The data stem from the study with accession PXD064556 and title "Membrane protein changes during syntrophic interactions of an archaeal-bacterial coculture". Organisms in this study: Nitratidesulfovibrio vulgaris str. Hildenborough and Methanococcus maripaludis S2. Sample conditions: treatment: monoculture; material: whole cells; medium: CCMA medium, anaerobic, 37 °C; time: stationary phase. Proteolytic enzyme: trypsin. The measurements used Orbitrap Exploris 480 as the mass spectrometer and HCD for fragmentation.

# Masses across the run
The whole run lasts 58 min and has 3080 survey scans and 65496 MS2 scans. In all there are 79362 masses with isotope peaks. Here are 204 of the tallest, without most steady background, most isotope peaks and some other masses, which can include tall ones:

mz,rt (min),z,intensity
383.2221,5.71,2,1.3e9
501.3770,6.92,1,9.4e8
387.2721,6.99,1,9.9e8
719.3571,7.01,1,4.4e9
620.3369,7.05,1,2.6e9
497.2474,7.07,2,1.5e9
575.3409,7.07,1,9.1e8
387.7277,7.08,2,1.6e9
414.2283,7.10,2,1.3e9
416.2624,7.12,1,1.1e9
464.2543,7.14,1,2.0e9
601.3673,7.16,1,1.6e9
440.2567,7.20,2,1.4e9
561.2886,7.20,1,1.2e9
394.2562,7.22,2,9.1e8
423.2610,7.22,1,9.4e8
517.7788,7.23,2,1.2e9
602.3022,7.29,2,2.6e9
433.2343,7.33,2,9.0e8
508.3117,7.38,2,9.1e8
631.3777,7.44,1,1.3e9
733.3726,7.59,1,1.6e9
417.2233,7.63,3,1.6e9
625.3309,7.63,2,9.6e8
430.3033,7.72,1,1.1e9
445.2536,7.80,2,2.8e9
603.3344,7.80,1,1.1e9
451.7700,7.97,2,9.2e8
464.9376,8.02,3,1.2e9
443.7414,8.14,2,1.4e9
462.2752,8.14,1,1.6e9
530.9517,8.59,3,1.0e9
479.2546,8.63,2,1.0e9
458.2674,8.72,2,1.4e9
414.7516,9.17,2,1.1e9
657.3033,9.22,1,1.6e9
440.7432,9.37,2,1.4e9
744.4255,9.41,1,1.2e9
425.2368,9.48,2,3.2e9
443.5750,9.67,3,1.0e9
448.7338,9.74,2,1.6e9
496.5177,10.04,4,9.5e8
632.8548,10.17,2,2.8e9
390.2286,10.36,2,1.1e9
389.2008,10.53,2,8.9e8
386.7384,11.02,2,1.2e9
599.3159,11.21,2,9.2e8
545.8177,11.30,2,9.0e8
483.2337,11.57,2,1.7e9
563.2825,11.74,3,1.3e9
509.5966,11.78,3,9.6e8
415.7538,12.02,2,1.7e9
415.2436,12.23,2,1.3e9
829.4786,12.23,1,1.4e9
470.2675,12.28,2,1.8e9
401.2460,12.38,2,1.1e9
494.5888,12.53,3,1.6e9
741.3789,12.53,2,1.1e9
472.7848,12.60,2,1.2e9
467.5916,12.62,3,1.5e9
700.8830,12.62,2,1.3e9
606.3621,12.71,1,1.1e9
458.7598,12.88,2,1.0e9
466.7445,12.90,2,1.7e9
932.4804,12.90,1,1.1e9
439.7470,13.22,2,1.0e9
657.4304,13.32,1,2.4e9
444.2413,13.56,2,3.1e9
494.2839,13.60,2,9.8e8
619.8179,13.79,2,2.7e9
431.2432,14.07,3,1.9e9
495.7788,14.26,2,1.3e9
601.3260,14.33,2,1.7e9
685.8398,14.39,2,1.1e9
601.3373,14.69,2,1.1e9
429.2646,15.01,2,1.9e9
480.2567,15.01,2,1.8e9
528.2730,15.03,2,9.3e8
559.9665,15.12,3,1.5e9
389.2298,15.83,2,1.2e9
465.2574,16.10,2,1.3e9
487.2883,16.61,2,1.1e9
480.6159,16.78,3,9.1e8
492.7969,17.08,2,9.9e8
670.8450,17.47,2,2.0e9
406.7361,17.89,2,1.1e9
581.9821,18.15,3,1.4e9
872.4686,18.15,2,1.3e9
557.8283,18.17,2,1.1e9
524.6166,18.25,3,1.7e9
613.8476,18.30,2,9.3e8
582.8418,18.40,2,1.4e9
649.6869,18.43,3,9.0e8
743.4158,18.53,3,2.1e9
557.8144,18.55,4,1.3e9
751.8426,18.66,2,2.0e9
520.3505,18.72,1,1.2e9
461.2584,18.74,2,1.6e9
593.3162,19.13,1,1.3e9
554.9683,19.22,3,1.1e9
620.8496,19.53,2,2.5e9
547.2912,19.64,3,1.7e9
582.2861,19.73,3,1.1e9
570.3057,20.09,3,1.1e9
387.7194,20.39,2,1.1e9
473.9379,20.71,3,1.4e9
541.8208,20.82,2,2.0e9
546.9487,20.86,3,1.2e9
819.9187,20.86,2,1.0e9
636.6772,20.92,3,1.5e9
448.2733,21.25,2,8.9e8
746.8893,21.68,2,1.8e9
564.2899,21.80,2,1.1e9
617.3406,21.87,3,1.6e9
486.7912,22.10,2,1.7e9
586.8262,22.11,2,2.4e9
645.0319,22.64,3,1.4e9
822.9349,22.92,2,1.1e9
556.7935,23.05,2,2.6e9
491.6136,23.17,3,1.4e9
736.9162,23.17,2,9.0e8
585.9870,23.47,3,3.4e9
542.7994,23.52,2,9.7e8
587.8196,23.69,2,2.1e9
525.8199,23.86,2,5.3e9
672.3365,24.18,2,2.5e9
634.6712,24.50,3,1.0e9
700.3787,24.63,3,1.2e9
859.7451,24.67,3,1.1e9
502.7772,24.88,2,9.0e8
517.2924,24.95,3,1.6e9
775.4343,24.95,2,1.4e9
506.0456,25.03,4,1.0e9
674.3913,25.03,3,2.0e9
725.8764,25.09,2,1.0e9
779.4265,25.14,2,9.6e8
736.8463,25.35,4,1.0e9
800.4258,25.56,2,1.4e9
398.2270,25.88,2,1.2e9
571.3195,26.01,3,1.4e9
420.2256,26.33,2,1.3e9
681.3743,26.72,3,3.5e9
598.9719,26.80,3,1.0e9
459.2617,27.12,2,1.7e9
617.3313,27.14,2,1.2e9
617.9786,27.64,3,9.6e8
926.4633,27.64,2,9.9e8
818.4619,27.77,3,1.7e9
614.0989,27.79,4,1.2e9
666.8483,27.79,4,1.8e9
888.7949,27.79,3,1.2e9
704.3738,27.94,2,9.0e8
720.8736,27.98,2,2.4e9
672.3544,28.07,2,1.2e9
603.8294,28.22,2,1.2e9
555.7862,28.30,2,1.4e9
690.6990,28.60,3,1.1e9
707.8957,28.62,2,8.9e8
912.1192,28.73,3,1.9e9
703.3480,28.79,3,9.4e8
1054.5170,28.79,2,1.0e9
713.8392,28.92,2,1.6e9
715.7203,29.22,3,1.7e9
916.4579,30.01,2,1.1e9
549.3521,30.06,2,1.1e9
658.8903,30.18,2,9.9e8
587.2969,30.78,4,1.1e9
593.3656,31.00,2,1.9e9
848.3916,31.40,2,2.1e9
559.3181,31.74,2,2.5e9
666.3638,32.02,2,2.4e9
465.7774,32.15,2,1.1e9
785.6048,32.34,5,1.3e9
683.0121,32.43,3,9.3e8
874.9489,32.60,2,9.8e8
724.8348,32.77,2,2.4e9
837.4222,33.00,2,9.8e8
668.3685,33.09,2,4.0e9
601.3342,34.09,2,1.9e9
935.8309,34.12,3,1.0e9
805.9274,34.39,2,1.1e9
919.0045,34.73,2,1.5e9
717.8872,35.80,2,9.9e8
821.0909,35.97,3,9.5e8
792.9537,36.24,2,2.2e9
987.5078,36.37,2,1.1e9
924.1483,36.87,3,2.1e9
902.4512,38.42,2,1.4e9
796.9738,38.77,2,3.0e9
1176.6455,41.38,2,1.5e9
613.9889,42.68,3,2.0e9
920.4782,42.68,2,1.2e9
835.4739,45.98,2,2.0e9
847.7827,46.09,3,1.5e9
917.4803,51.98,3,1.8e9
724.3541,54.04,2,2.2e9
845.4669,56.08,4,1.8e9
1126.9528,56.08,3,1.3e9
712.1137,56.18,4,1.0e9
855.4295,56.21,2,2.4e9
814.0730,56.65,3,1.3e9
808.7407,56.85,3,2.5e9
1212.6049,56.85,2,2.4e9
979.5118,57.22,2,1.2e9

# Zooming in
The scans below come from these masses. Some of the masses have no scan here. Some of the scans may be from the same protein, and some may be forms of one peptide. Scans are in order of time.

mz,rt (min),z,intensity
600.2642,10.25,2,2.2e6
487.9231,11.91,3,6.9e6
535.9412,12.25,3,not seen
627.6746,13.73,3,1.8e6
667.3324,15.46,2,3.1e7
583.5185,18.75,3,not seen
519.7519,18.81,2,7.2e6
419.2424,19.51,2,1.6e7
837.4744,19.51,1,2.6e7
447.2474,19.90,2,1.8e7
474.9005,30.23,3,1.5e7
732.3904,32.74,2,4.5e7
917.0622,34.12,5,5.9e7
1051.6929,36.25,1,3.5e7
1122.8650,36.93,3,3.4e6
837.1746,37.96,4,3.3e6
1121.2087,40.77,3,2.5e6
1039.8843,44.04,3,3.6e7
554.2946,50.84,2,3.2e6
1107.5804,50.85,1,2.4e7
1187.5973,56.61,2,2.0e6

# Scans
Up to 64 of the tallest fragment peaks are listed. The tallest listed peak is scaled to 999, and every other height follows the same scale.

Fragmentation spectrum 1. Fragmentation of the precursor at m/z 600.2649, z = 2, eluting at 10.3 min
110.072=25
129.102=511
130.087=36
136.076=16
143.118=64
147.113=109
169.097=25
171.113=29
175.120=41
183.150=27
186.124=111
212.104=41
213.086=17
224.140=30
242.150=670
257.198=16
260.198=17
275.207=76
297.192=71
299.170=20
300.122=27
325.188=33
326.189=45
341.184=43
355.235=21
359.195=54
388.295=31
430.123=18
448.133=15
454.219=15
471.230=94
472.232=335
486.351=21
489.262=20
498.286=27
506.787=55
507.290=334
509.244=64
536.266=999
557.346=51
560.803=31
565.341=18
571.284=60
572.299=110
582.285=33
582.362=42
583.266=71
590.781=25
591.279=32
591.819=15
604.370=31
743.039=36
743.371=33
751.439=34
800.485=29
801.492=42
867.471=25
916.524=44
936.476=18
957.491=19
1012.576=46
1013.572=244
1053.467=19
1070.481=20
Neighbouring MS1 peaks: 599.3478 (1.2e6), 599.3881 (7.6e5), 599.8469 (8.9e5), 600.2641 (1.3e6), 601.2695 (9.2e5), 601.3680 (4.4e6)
Ion assignments: no ion series assigned
Candidate: no reliable match

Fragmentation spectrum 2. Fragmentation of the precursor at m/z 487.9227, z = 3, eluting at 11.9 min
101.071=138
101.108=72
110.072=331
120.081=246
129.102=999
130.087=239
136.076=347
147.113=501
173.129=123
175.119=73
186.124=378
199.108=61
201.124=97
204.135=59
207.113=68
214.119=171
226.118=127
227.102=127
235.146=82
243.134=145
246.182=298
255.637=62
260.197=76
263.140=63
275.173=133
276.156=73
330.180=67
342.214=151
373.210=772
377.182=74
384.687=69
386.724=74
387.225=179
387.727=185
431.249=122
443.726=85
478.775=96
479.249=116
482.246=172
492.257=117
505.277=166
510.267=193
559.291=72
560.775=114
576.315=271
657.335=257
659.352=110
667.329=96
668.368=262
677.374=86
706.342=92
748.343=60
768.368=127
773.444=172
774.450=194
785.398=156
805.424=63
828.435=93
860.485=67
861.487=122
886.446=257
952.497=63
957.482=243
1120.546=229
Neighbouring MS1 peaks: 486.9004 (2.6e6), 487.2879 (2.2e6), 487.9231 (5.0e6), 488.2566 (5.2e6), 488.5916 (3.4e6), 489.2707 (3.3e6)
Ion assignments:
m/z 147.113: y1 +K
m/z 276.156: y2 +E
m/z 373.210: y3 +P
m/z 510.267: y4 +H
m/z 255.637: y4 2+
m/z 657.335: y5 +F
m/z 785.398: y6 +Q
m/z 886.446: y7 +T
m/z 443.726: y7 2+
m/z 957.482: y8 +A
m/z 479.249: y8 2+
m/z 1120.546: y9 +Y
m/z 560.775: y9 2+
m/z 667.329: y11 2+ +NV
m/z 342.214: b3 +KNV
m/z 505.277: b4 +Y
m/z 576.315: b5 +A
m/z 677.374: b6 +T
m/z 805.424: b7 +Q
m/z 952.497: b8 +F
m/z 129.102: y1-H2O
m/z 130.087: y1-NH3
m/z 492.257: y4-H2O
m/z 768.368: y6-NH3
m/z 384.687: y6-NH3 2+
m/z 226.118: b2-NH3
m/z 559.291: b5-NH3
m/z 659.352: b6-H2O
m/z 330.180: b6-H2O 2+
m/z 101.108: a1
m/z 482.246: p-NH3 3+
m/z 186.124: internal NV-CO
m/z 199.108: internal PE-CO
m/z 214.119: internal NV
m/z 227.102: internal PE
m/z 235.146: internal VY-CO
m/z 263.140: internal VY
m/z 377.182: internal NVY
m/z 101.071: imm(Q)
m/z 110.072: imm(H)
m/z 120.081: imm(F)
m/z 136.076: imm(Y)
Candidate: KNVYATQFHPEK 0.99

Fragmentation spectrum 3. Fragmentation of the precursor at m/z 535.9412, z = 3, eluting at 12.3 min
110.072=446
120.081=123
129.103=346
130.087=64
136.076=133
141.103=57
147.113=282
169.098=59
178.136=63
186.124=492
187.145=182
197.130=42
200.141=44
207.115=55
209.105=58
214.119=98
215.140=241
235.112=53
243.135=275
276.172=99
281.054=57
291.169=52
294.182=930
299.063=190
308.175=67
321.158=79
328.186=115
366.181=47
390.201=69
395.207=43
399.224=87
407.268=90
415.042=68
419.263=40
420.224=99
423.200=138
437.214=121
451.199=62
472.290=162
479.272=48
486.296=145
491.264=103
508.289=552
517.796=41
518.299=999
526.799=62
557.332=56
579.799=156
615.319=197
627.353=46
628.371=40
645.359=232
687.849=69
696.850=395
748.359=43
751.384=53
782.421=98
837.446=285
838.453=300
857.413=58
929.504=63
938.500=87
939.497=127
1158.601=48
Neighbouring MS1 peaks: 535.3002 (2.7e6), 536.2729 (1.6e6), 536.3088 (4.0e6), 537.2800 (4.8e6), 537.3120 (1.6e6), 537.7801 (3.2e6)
Ion assignments:
m/z 147.113: y1 +K
m/z 291.169: y3 +SG
m/z 419.263: y4 +K
m/z 645.359: y6 +PE
m/z 782.421: y7 +H
m/z 1158.601: y10 +TQF
m/z 579.799: y10 2+
m/z 615.319: y11 2+ +A
m/z 696.850: y12 2+ +Y
m/z 214.119: b2 +NV
m/z 129.103: y1-H2O
m/z 130.087: y1-NH3
m/z 627.353: y6-H2O
m/z 687.849: y12-H2O 2+
m/z 186.124: a2
m/z 110.072: imm(H)
m/z 120.081: imm(F)
m/z 136.076: imm(Y)
Candidate: NVYATQFHPEKSGK 0.99

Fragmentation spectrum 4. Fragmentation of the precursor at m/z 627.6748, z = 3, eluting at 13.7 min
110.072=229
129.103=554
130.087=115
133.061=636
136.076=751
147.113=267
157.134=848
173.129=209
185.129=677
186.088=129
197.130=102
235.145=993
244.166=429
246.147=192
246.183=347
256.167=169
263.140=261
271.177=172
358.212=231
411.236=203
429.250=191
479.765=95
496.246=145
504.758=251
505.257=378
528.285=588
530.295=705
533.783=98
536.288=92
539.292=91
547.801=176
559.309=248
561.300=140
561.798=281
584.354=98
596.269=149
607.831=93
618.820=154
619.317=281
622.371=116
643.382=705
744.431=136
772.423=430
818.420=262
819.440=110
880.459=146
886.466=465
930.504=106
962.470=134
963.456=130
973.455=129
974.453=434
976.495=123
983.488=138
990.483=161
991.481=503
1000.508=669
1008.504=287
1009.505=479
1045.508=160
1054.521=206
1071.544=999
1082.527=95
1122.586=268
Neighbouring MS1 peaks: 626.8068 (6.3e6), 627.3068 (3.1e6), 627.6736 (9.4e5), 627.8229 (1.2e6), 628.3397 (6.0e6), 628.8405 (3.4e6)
Ion assignments: no ion series assigned
Candidate: not identified

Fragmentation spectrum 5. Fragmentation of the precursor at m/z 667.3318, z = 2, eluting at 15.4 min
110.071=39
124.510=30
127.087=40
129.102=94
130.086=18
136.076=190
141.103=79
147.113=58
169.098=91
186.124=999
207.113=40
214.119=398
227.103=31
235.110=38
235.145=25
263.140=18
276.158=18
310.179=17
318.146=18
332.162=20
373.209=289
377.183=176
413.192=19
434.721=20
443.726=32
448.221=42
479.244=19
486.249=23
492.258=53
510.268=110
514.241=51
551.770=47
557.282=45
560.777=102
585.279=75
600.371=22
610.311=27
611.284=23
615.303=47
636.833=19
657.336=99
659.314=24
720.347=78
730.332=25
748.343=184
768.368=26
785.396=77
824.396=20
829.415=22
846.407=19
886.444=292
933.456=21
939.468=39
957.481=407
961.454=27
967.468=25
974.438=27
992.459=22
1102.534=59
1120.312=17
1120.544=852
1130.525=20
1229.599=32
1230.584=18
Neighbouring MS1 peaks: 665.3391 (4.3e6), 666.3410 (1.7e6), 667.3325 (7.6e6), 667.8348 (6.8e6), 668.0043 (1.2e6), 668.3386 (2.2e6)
Compared with scan 2, this peptide measures about 128.10 Da lighter. The peaks in common include that scan's y5, y6, y7, y7 2+, y8, y8 2+, y9 and y9 2+. Moved by the same mass: scan 2's b3 to 214.119 (b2 here), b4 to 377.183 (b3 here), b5 to 448.221 (b4 here), b8 to 824.396 (b7 here).
Ion assignments:
m/z 147.113: y1 +K
m/z 276.158: y2 +E
m/z 373.209: y3 +P
m/z 510.268: y4 +H
m/z 657.336: y5 +F
m/z 785.396: y6 +Q
m/z 886.444: y7 +T
m/z 443.726: y7 2+
m/z 957.481: y8 +A
m/z 479.244: y8 2+
m/z 1120.544: y9 +Y
m/z 560.777: y9 2+
m/z 610.311: y10 2+ +V
m/z 214.119: b2 +NV
m/z 377.183: b3 +Y
m/z 448.221: b4 +A
m/z 824.396: b7 +TQF
m/z 961.454: b8 +H
m/z 129.102: y1-H2O
m/z 130.086: y1-NH3
m/z 492.258: y4-H2O
m/z 768.368: y6-NH3
m/z 434.721: y7-H2O 2+
m/z 939.468: y8-H2O
m/z 1102.534: y9-H2O
m/z 551.770: y9-H2O 2+
m/z 659.314: b6-H2O
m/z 585.279: b10-H2O 2+
m/z 186.124: a2
m/z 933.456: a8
m/z 207.113: internal YA-CO
m/z 227.103: internal PE
m/z 235.110: internal YA
m/z 235.145: internal VY-CO
m/z 263.140: internal VY
m/z 413.192: internal QFH
m/z 514.241: internal TQFH
m/z 110.071: imm(H)
m/z 136.076: imm(Y)
Candidate: NVYATQFHPEK 0.99

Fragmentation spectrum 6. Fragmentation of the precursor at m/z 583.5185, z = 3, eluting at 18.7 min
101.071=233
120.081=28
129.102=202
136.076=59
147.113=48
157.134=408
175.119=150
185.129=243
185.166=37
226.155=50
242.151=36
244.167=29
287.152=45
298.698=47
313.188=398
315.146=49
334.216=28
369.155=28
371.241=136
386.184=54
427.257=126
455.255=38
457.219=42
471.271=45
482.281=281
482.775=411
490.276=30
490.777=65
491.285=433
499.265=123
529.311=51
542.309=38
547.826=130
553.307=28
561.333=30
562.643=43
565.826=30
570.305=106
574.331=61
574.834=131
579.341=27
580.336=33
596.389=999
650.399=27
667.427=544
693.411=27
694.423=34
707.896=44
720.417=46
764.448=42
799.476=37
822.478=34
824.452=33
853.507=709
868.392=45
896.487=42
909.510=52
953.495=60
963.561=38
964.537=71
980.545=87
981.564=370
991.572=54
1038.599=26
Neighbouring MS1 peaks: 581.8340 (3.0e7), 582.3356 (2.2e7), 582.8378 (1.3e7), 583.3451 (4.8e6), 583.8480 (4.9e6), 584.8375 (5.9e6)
Ion assignments: no ion series assigned
Candidate: unknown
Part of the spectrum fits: AIQWAPKPVR/2 at m/z 583.35, with y1 175.119, b2 185.129, b3 313.188, y3 371.241, b4 499.265, b5 570.305, y5 596.389, y6 667.427, y7 853.507, y8 981.564, b9 991.572

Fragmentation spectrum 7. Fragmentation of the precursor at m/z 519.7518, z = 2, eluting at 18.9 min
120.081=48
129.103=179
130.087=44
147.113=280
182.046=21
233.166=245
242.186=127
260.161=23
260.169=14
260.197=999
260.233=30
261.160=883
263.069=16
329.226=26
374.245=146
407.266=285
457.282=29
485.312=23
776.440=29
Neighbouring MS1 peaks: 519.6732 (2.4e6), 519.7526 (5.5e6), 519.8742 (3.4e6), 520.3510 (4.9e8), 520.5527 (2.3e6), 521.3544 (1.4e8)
Ion assignments: no ion series assigned
Candidate: no peptide assigned

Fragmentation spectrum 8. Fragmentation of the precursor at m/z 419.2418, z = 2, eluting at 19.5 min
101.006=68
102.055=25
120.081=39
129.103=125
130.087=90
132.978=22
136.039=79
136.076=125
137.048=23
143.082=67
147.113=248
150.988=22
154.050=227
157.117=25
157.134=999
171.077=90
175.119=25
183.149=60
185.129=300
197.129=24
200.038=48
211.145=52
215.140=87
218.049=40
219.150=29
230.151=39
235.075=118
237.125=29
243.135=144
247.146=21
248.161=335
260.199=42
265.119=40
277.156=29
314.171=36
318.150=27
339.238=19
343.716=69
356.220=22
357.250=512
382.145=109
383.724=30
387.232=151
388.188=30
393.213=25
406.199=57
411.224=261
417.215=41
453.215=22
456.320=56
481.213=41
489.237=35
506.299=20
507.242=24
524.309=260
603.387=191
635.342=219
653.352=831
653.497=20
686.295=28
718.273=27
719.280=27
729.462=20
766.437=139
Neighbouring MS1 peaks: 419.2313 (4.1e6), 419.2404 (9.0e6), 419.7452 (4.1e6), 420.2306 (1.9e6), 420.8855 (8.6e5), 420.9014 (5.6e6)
Ion assignments:
m/z 147.113: y1 +K
m/z 248.161: y2 +T
m/z 411.224: y3 +Y
m/z 524.309: y4 +L
m/z 653.352: y5 +E
m/z 766.437: y6 +L
m/z 383.724: y6 2+
m/z 185.129: b2 +AL
m/z 314.171: b3 +E
m/z 129.103: y1-H2O
m/z 130.087: y1-NH3
m/z 230.151: y2-H2O
m/z 393.213: y3-H2O
m/z 506.299: y4-H2O
m/z 635.342: y5-H2O
m/z 157.134: a2
m/z 215.140: internal LE-CO
m/z 237.125: internal YT-CO
m/z 243.135: internal LE
m/z 265.119: internal YT
m/z 277.156: internal LY
m/z 356.220: internal LEL
m/z 388.188: internal ELY-H2O
m/z 406.199: internal ELY
m/z 507.242: internal ELYT
m/z 102.055: imm(E)
m/z 136.076: imm(Y)
Candidate: ALELYTK 0.99

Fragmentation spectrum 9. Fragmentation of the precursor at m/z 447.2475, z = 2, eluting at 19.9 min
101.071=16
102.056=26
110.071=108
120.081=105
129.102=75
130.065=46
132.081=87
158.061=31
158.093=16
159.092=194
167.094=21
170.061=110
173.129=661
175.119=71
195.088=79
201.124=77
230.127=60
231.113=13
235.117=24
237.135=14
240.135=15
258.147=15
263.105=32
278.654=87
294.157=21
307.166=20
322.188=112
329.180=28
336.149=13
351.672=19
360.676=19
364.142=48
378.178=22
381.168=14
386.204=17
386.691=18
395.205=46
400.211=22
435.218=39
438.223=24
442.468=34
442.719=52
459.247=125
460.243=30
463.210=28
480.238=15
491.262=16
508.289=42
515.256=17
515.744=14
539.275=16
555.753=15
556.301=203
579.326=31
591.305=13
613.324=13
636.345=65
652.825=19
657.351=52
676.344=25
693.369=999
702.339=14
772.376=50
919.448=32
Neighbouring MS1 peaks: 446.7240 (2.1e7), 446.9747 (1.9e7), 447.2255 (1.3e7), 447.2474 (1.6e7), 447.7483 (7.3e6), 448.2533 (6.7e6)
Ion assignments: no ion series assigned
Candidate: no reliable match
Part of the spectrum fits: WGHVKEQFDTPHFR/4 at m/z 446.72, with y1 175.119, y2 322.188, b3 381.168, y3 459.247, b4 480.238, y4 556.301, y5 657.351, y6 772.376, y7 919.448

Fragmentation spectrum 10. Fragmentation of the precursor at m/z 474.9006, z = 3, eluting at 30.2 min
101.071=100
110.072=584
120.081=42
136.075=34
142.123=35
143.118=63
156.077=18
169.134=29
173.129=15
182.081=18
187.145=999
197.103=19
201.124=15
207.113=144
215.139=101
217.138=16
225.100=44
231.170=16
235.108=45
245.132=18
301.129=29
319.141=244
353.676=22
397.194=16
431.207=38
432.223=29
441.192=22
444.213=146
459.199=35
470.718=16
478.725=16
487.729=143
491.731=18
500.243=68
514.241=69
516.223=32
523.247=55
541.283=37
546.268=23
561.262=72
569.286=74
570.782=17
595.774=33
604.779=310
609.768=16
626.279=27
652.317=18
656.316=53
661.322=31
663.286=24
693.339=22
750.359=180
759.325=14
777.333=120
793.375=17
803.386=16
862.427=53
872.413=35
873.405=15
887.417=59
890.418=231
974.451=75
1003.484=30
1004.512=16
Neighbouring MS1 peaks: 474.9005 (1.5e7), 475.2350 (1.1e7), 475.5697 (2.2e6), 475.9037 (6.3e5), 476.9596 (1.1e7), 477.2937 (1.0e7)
Ion assignments: no ion series assigned
Candidate: unidentified

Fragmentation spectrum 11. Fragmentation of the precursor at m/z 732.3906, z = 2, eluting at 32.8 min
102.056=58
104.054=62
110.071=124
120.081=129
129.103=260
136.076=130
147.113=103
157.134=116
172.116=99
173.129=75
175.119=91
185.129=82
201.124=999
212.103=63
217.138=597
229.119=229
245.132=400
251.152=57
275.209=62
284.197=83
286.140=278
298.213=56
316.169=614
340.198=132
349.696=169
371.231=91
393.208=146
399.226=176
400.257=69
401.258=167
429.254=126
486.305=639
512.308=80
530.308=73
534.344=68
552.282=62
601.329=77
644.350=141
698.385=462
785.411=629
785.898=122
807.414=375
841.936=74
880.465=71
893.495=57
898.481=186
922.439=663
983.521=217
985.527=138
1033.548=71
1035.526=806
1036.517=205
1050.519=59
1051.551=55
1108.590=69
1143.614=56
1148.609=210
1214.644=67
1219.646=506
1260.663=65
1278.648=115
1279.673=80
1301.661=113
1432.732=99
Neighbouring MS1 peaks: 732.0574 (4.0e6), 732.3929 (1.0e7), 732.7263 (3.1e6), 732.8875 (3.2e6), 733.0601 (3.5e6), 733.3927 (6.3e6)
Ion assignments:
m/z 175.119: y1 +R
m/z 530.308: y5
m/z 644.350: y6 +N
m/z 807.414: y7 +Y
m/z 922.439: y8 +D
m/z 1035.526: y9 +I
m/z 1148.609: y10 +I
m/z 1219.646: y11 +A
m/z 245.132: b2 +MI
m/z 316.169: b3 +A
m/z 429.254: b4 +I
m/z 217.138: a2
m/z 401.258: a4
m/z 298.213: internal IAI
m/z 104.054: imm(M)
m/z 136.076: imm(Y)
Candidate: MIAIIDYNAGNLR 0.99
Looks chimeric with: DIGLIIHMSAGTSISPDPNKK/3 at m/z 732.06, with y1 147.113, b2 229.119, y2 275.209, b3 286.140, b4 399.226, y4 486.305, b5 512.308, y5 601.329, y6 698.385, b8 893.495, y9 985.527, b11 1108.590, y12 1214.644

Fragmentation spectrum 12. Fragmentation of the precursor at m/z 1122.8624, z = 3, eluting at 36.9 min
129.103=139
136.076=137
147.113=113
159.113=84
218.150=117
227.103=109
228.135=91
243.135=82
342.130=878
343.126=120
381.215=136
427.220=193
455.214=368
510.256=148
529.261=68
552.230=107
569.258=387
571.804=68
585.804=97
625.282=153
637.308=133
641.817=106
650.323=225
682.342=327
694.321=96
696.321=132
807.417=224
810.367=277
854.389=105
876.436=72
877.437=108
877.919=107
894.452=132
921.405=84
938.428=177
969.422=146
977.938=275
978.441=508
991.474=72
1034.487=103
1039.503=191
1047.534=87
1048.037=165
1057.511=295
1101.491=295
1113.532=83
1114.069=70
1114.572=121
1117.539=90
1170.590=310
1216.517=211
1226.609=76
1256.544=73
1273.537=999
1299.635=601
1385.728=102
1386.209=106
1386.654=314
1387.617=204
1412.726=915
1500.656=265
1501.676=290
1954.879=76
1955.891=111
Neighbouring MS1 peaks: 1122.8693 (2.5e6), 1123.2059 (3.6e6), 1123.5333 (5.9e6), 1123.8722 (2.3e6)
Ion assignments:
m/z 147.113: y1 +K
m/z 218.150: y2 +A
m/z 381.215: y3 +Y
m/z 510.256: y4 +E
m/z 625.282: y5 +D
m/z 696.321: y6 +A
m/z 810.367: y7 +N
m/z 938.428: y8 +Q
m/z 1101.491: y9 +Y
m/z 1216.517: y10 +D
m/z 1273.537: y11 +G
m/z 1500.656: y13 +NL
m/z 1954.879: y17
m/z 977.938: y17 2+
m/z 1034.487: y18 2+ +L
m/z 637.308: b6
m/z 694.321: b7 +G
m/z 807.417: b8 +L
m/z 894.452: b9 +S
m/z 1057.511: b10 +Y
m/z 529.261: b10 2+
m/z 1170.590: b11 +I
m/z 585.804: b11 2+
m/z 1299.635: b12 +E
m/z 650.323: b12 2+
m/z 1412.726: b13 +L
m/z 877.437: b16 2+ +PED
m/z 1047.534: b19 2+ +INL
m/z 129.103: y1-H2O
m/z 921.405: y8-NH3
m/z 969.422: y17-NH3 2+
m/z 876.436: b9-H2O
m/z 1039.503: b10-H2O
m/z 641.817: b12-NH3 2+
m/z 159.113: a2
m/z 227.103: internal PE
m/z 228.135: internal IN
m/z 243.135: internal IE
m/z 342.130: internal PED
m/z 455.214: internal LPED
m/z 569.258: internal PEDIN
m/z 682.342: internal PEDINL
m/z 136.076: imm(Y)
m/z 978.441: y17 2+ isotope
m/z 1048.037: b19 2+ isotope
m/z 1955.891: y17 isotope
Candidate: SVANQHGLSYIELPEDINLGDYQNADEYAK 0.99

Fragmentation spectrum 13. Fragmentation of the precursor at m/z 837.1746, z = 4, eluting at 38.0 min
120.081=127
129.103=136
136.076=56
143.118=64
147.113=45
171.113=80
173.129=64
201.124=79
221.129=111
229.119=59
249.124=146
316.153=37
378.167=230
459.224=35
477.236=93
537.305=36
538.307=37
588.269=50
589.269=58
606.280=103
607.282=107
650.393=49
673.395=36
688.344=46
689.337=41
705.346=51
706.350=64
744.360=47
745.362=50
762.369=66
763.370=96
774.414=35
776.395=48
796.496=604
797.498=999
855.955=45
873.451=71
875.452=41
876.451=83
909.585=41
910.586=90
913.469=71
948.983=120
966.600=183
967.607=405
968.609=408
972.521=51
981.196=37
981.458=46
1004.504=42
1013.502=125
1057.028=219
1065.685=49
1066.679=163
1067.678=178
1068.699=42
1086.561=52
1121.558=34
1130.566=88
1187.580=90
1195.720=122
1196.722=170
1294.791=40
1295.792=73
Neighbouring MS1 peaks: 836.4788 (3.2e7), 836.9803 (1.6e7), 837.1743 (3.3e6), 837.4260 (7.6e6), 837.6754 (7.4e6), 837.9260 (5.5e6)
Ion assignments: no ion series assigned
Candidate: none found
Part of the spectrum fits: TFEVEVGIPPASALIK/2 at m/z 835.98, with y1 147.113, b2 249.124, b3 378.167, b4 477.236, b5 606.280, b6 705.346, b7 762.369, y8 796.496, b8 875.452, y10 966.600

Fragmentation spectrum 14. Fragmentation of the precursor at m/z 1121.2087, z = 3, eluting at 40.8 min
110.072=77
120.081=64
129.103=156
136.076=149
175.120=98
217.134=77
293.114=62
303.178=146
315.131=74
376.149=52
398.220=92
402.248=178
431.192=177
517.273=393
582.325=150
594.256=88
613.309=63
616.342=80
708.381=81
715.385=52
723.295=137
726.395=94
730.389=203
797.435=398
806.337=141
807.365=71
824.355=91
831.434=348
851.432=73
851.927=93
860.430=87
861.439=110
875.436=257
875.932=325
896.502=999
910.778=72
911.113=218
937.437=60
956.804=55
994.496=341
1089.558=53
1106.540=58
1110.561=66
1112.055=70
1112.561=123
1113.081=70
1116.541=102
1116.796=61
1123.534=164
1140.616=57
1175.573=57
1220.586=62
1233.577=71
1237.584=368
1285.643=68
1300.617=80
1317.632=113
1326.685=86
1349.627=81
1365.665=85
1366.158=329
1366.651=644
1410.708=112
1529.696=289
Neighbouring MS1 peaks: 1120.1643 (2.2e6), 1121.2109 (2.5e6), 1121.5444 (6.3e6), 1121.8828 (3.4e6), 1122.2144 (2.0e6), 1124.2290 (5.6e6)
Ion assignments:
m/z 175.120: y1 +R
m/z 303.178: y2 +Q
m/z 402.248: y3 +V
m/z 517.273: y4 +D
m/z 616.342: y5 +V
m/z 730.389: y6 +N
m/z 831.434: y7 +T
m/z 994.496: y8 +Y
m/z 1123.534: y9 +E
m/z 1237.584: y10 +N
m/z 1529.696: y12 +YE
m/z 1233.577: y20 2+
m/z 398.220: b3 +IFH
m/z 613.309: b6 +AGS
m/z 726.395: b7 +L
m/z 797.435: b8 +A
m/z 896.502: b9 +V
m/z 1140.616: b11 +PF
m/z 1326.685: b13 +GE
m/z 860.430: b16 2+ +YET
m/z 1366.158: y23-H2O 2+
m/z 1366.651: y23-NH3 2+
m/z 708.381: b7-H2O
m/z 293.114: internal EY
m/z 431.192: internal PFGE
m/z 594.256: internal PFGEY
m/z 110.072: imm(H)
m/z 120.081: imm(F)
m/z 136.076: imm(Y)
Candidate: IFHAGSLAVPFGEYETLYENEYTNVDVQR 0.99

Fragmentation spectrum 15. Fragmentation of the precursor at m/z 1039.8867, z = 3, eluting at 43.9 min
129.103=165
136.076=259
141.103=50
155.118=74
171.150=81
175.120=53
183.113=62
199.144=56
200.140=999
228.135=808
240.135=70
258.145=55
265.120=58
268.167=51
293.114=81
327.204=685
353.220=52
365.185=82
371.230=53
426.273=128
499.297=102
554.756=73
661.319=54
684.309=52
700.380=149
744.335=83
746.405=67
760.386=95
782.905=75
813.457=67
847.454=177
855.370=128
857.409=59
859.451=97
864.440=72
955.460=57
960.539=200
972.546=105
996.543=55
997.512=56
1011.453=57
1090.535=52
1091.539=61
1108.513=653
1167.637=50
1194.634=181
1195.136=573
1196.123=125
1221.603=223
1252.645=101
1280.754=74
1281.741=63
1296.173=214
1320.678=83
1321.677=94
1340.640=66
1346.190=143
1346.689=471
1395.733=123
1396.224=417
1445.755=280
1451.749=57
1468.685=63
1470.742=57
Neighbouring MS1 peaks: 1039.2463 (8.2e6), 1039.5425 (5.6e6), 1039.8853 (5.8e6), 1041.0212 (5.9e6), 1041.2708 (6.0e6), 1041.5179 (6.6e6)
Ion assignments:
m/z 365.185: y3 +SMK
m/z 684.309: y6 +FGD
m/z 855.370: y8 +GN
m/z 1011.453: y10 +GV
m/z 1108.513: y11 +P
m/z 554.756: y11 2+
m/z 1221.603: y12 +L
m/z 1320.678: y13 +V
m/z 1194.634: y23 2+
m/z 1346.190: y26 2+ +TSD
m/z 1395.733: y27 2+ +V
m/z 228.135: b2 +NI
m/z 327.204: b3 +V
m/z 426.273: b4 +V
m/z 955.460: b9
m/z 129.103: y1-H2O
m/z 996.543: b19-NH3 2+
m/z 200.140: a2
m/z 171.150: internal VV-CO
m/z 199.144: internal VV
m/z 268.167: internal LPG
m/z 1195.136: y23 2+ isotope
m/z 1321.677: y13 isotope
m/z 1346.689: y26 2+ isotope
m/z 1396.224: y27 2+ isotope
Candidate: NIVVTSDPETILSADKLVLPGVGNFGDSMK selected as M+1 0.90
Looks chimeric with: VGTIITATGYDEFDATKKEEYGYGVYDNVITTLEVER/4 at m/z 1040.76, with y1 175.120, b3 258.145, b4 371.230, y6 746.405, y7 847.454, y8 960.539, y12 1451.749

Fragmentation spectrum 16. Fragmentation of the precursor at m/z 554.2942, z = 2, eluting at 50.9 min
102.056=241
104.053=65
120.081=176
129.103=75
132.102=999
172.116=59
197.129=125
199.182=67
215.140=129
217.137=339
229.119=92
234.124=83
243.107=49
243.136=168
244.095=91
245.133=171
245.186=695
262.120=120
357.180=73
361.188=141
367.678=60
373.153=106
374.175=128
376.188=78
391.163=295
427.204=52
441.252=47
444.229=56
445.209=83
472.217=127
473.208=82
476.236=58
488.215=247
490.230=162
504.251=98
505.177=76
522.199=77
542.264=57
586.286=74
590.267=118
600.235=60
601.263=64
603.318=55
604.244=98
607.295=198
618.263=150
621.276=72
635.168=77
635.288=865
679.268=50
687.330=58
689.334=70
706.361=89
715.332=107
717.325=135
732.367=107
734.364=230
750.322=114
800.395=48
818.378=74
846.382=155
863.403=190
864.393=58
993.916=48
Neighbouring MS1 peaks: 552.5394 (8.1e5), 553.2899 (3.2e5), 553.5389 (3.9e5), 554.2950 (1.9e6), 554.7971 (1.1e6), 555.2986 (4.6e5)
Ion assignments:
m/z 132.102: y1 +I
m/z 245.186: y2 +L
m/z 245.133: b2 +MI
m/z 374.175: b3 +E
m/z 488.215: b4 +N
m/z 635.288: b5 +F
m/z 734.364: b6 +V
m/z 863.403: b7 +E
m/z 618.263: b5-NH3
m/z 717.325: b6-NH3
m/z 846.382: b7-NH3
m/z 217.137: a2
m/z 607.295: a5
m/z 706.361: a6
m/z 215.140: internal IE-CO
m/z 229.119: internal VE
m/z 234.124: internal NF-CO
m/z 243.136: internal IE
m/z 244.095: internal EN
m/z 262.120: internal NF
m/z 357.180: internal IEN
m/z 361.188: internal NFV
m/z 373.153: internal ENF-H2O
m/z 376.188: internal FVE
m/z 391.163: internal ENF
m/z 490.230: internal ENFV
m/z 102.056: imm(E)
m/z 104.053: imm(M)
m/z 120.081: imm(F)
Candidate: MIENFVELI 0.99

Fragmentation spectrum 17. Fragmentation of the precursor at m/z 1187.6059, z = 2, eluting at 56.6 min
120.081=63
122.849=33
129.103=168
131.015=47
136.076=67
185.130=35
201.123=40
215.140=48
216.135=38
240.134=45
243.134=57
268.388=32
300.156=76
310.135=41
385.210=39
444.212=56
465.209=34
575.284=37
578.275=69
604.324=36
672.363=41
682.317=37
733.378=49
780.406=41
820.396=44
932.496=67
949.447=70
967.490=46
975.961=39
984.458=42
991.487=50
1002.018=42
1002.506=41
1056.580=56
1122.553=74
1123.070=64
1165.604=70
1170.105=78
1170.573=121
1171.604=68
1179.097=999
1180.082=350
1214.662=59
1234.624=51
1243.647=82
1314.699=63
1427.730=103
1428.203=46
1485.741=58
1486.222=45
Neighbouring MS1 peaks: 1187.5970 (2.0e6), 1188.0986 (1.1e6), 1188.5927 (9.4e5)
Ion assignments: no ion series assigned
Candidate: unknown

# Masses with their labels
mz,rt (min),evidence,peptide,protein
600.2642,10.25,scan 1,not assigned,-
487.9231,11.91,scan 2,KNVYATQFHPEK,hisH1
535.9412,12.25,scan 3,NVYATQFHPEKSGK,hisH1
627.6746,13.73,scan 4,not assigned,-
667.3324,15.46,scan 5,NVYATQFHPEK,hisH1
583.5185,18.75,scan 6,not assigned,-
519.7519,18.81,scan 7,not assigned,-
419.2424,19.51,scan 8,ALELYTK,hisH1
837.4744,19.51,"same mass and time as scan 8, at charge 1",ALELYTK,hisH1
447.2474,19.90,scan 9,not assigned,-
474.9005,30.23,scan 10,not assigned,-
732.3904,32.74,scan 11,MIAIIDYNAGNLR,hisH1
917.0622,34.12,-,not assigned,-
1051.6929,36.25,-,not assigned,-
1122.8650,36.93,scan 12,SVANQHGLSYIELPEDINLGDYQNADEYAK,MMP1652
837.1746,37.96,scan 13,not assigned,-
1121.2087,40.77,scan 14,IFHAGSLAVPFGEYETLYENEYTNVDVQR,MMP1652
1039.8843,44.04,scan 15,NIVVTSDPETILSADKLVLPGVGNFGDSMK selected as M+1,hisH1
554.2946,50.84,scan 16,MIENFVELI,hisH1
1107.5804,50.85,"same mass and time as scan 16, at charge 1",MIENFVELI,hisH1
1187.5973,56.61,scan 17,not assigned,-

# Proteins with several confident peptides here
- Scans 2, 3, 5, 8, 11, 15 and 16: 7 peptides of Imidazole glycerol phosphate synthase subunit HisH 1 (hisH1, P61782). These scans cover residues 1-13, 18-54, 176-190 and 195-203 of its 203 residues.
- Scans 12 and 14: 2 peptides of Uncharacterized solute-binding protein MMP1652 (MMP1652, P61618). These scans cover residues 28-56 and 228-257 of its 332 residues.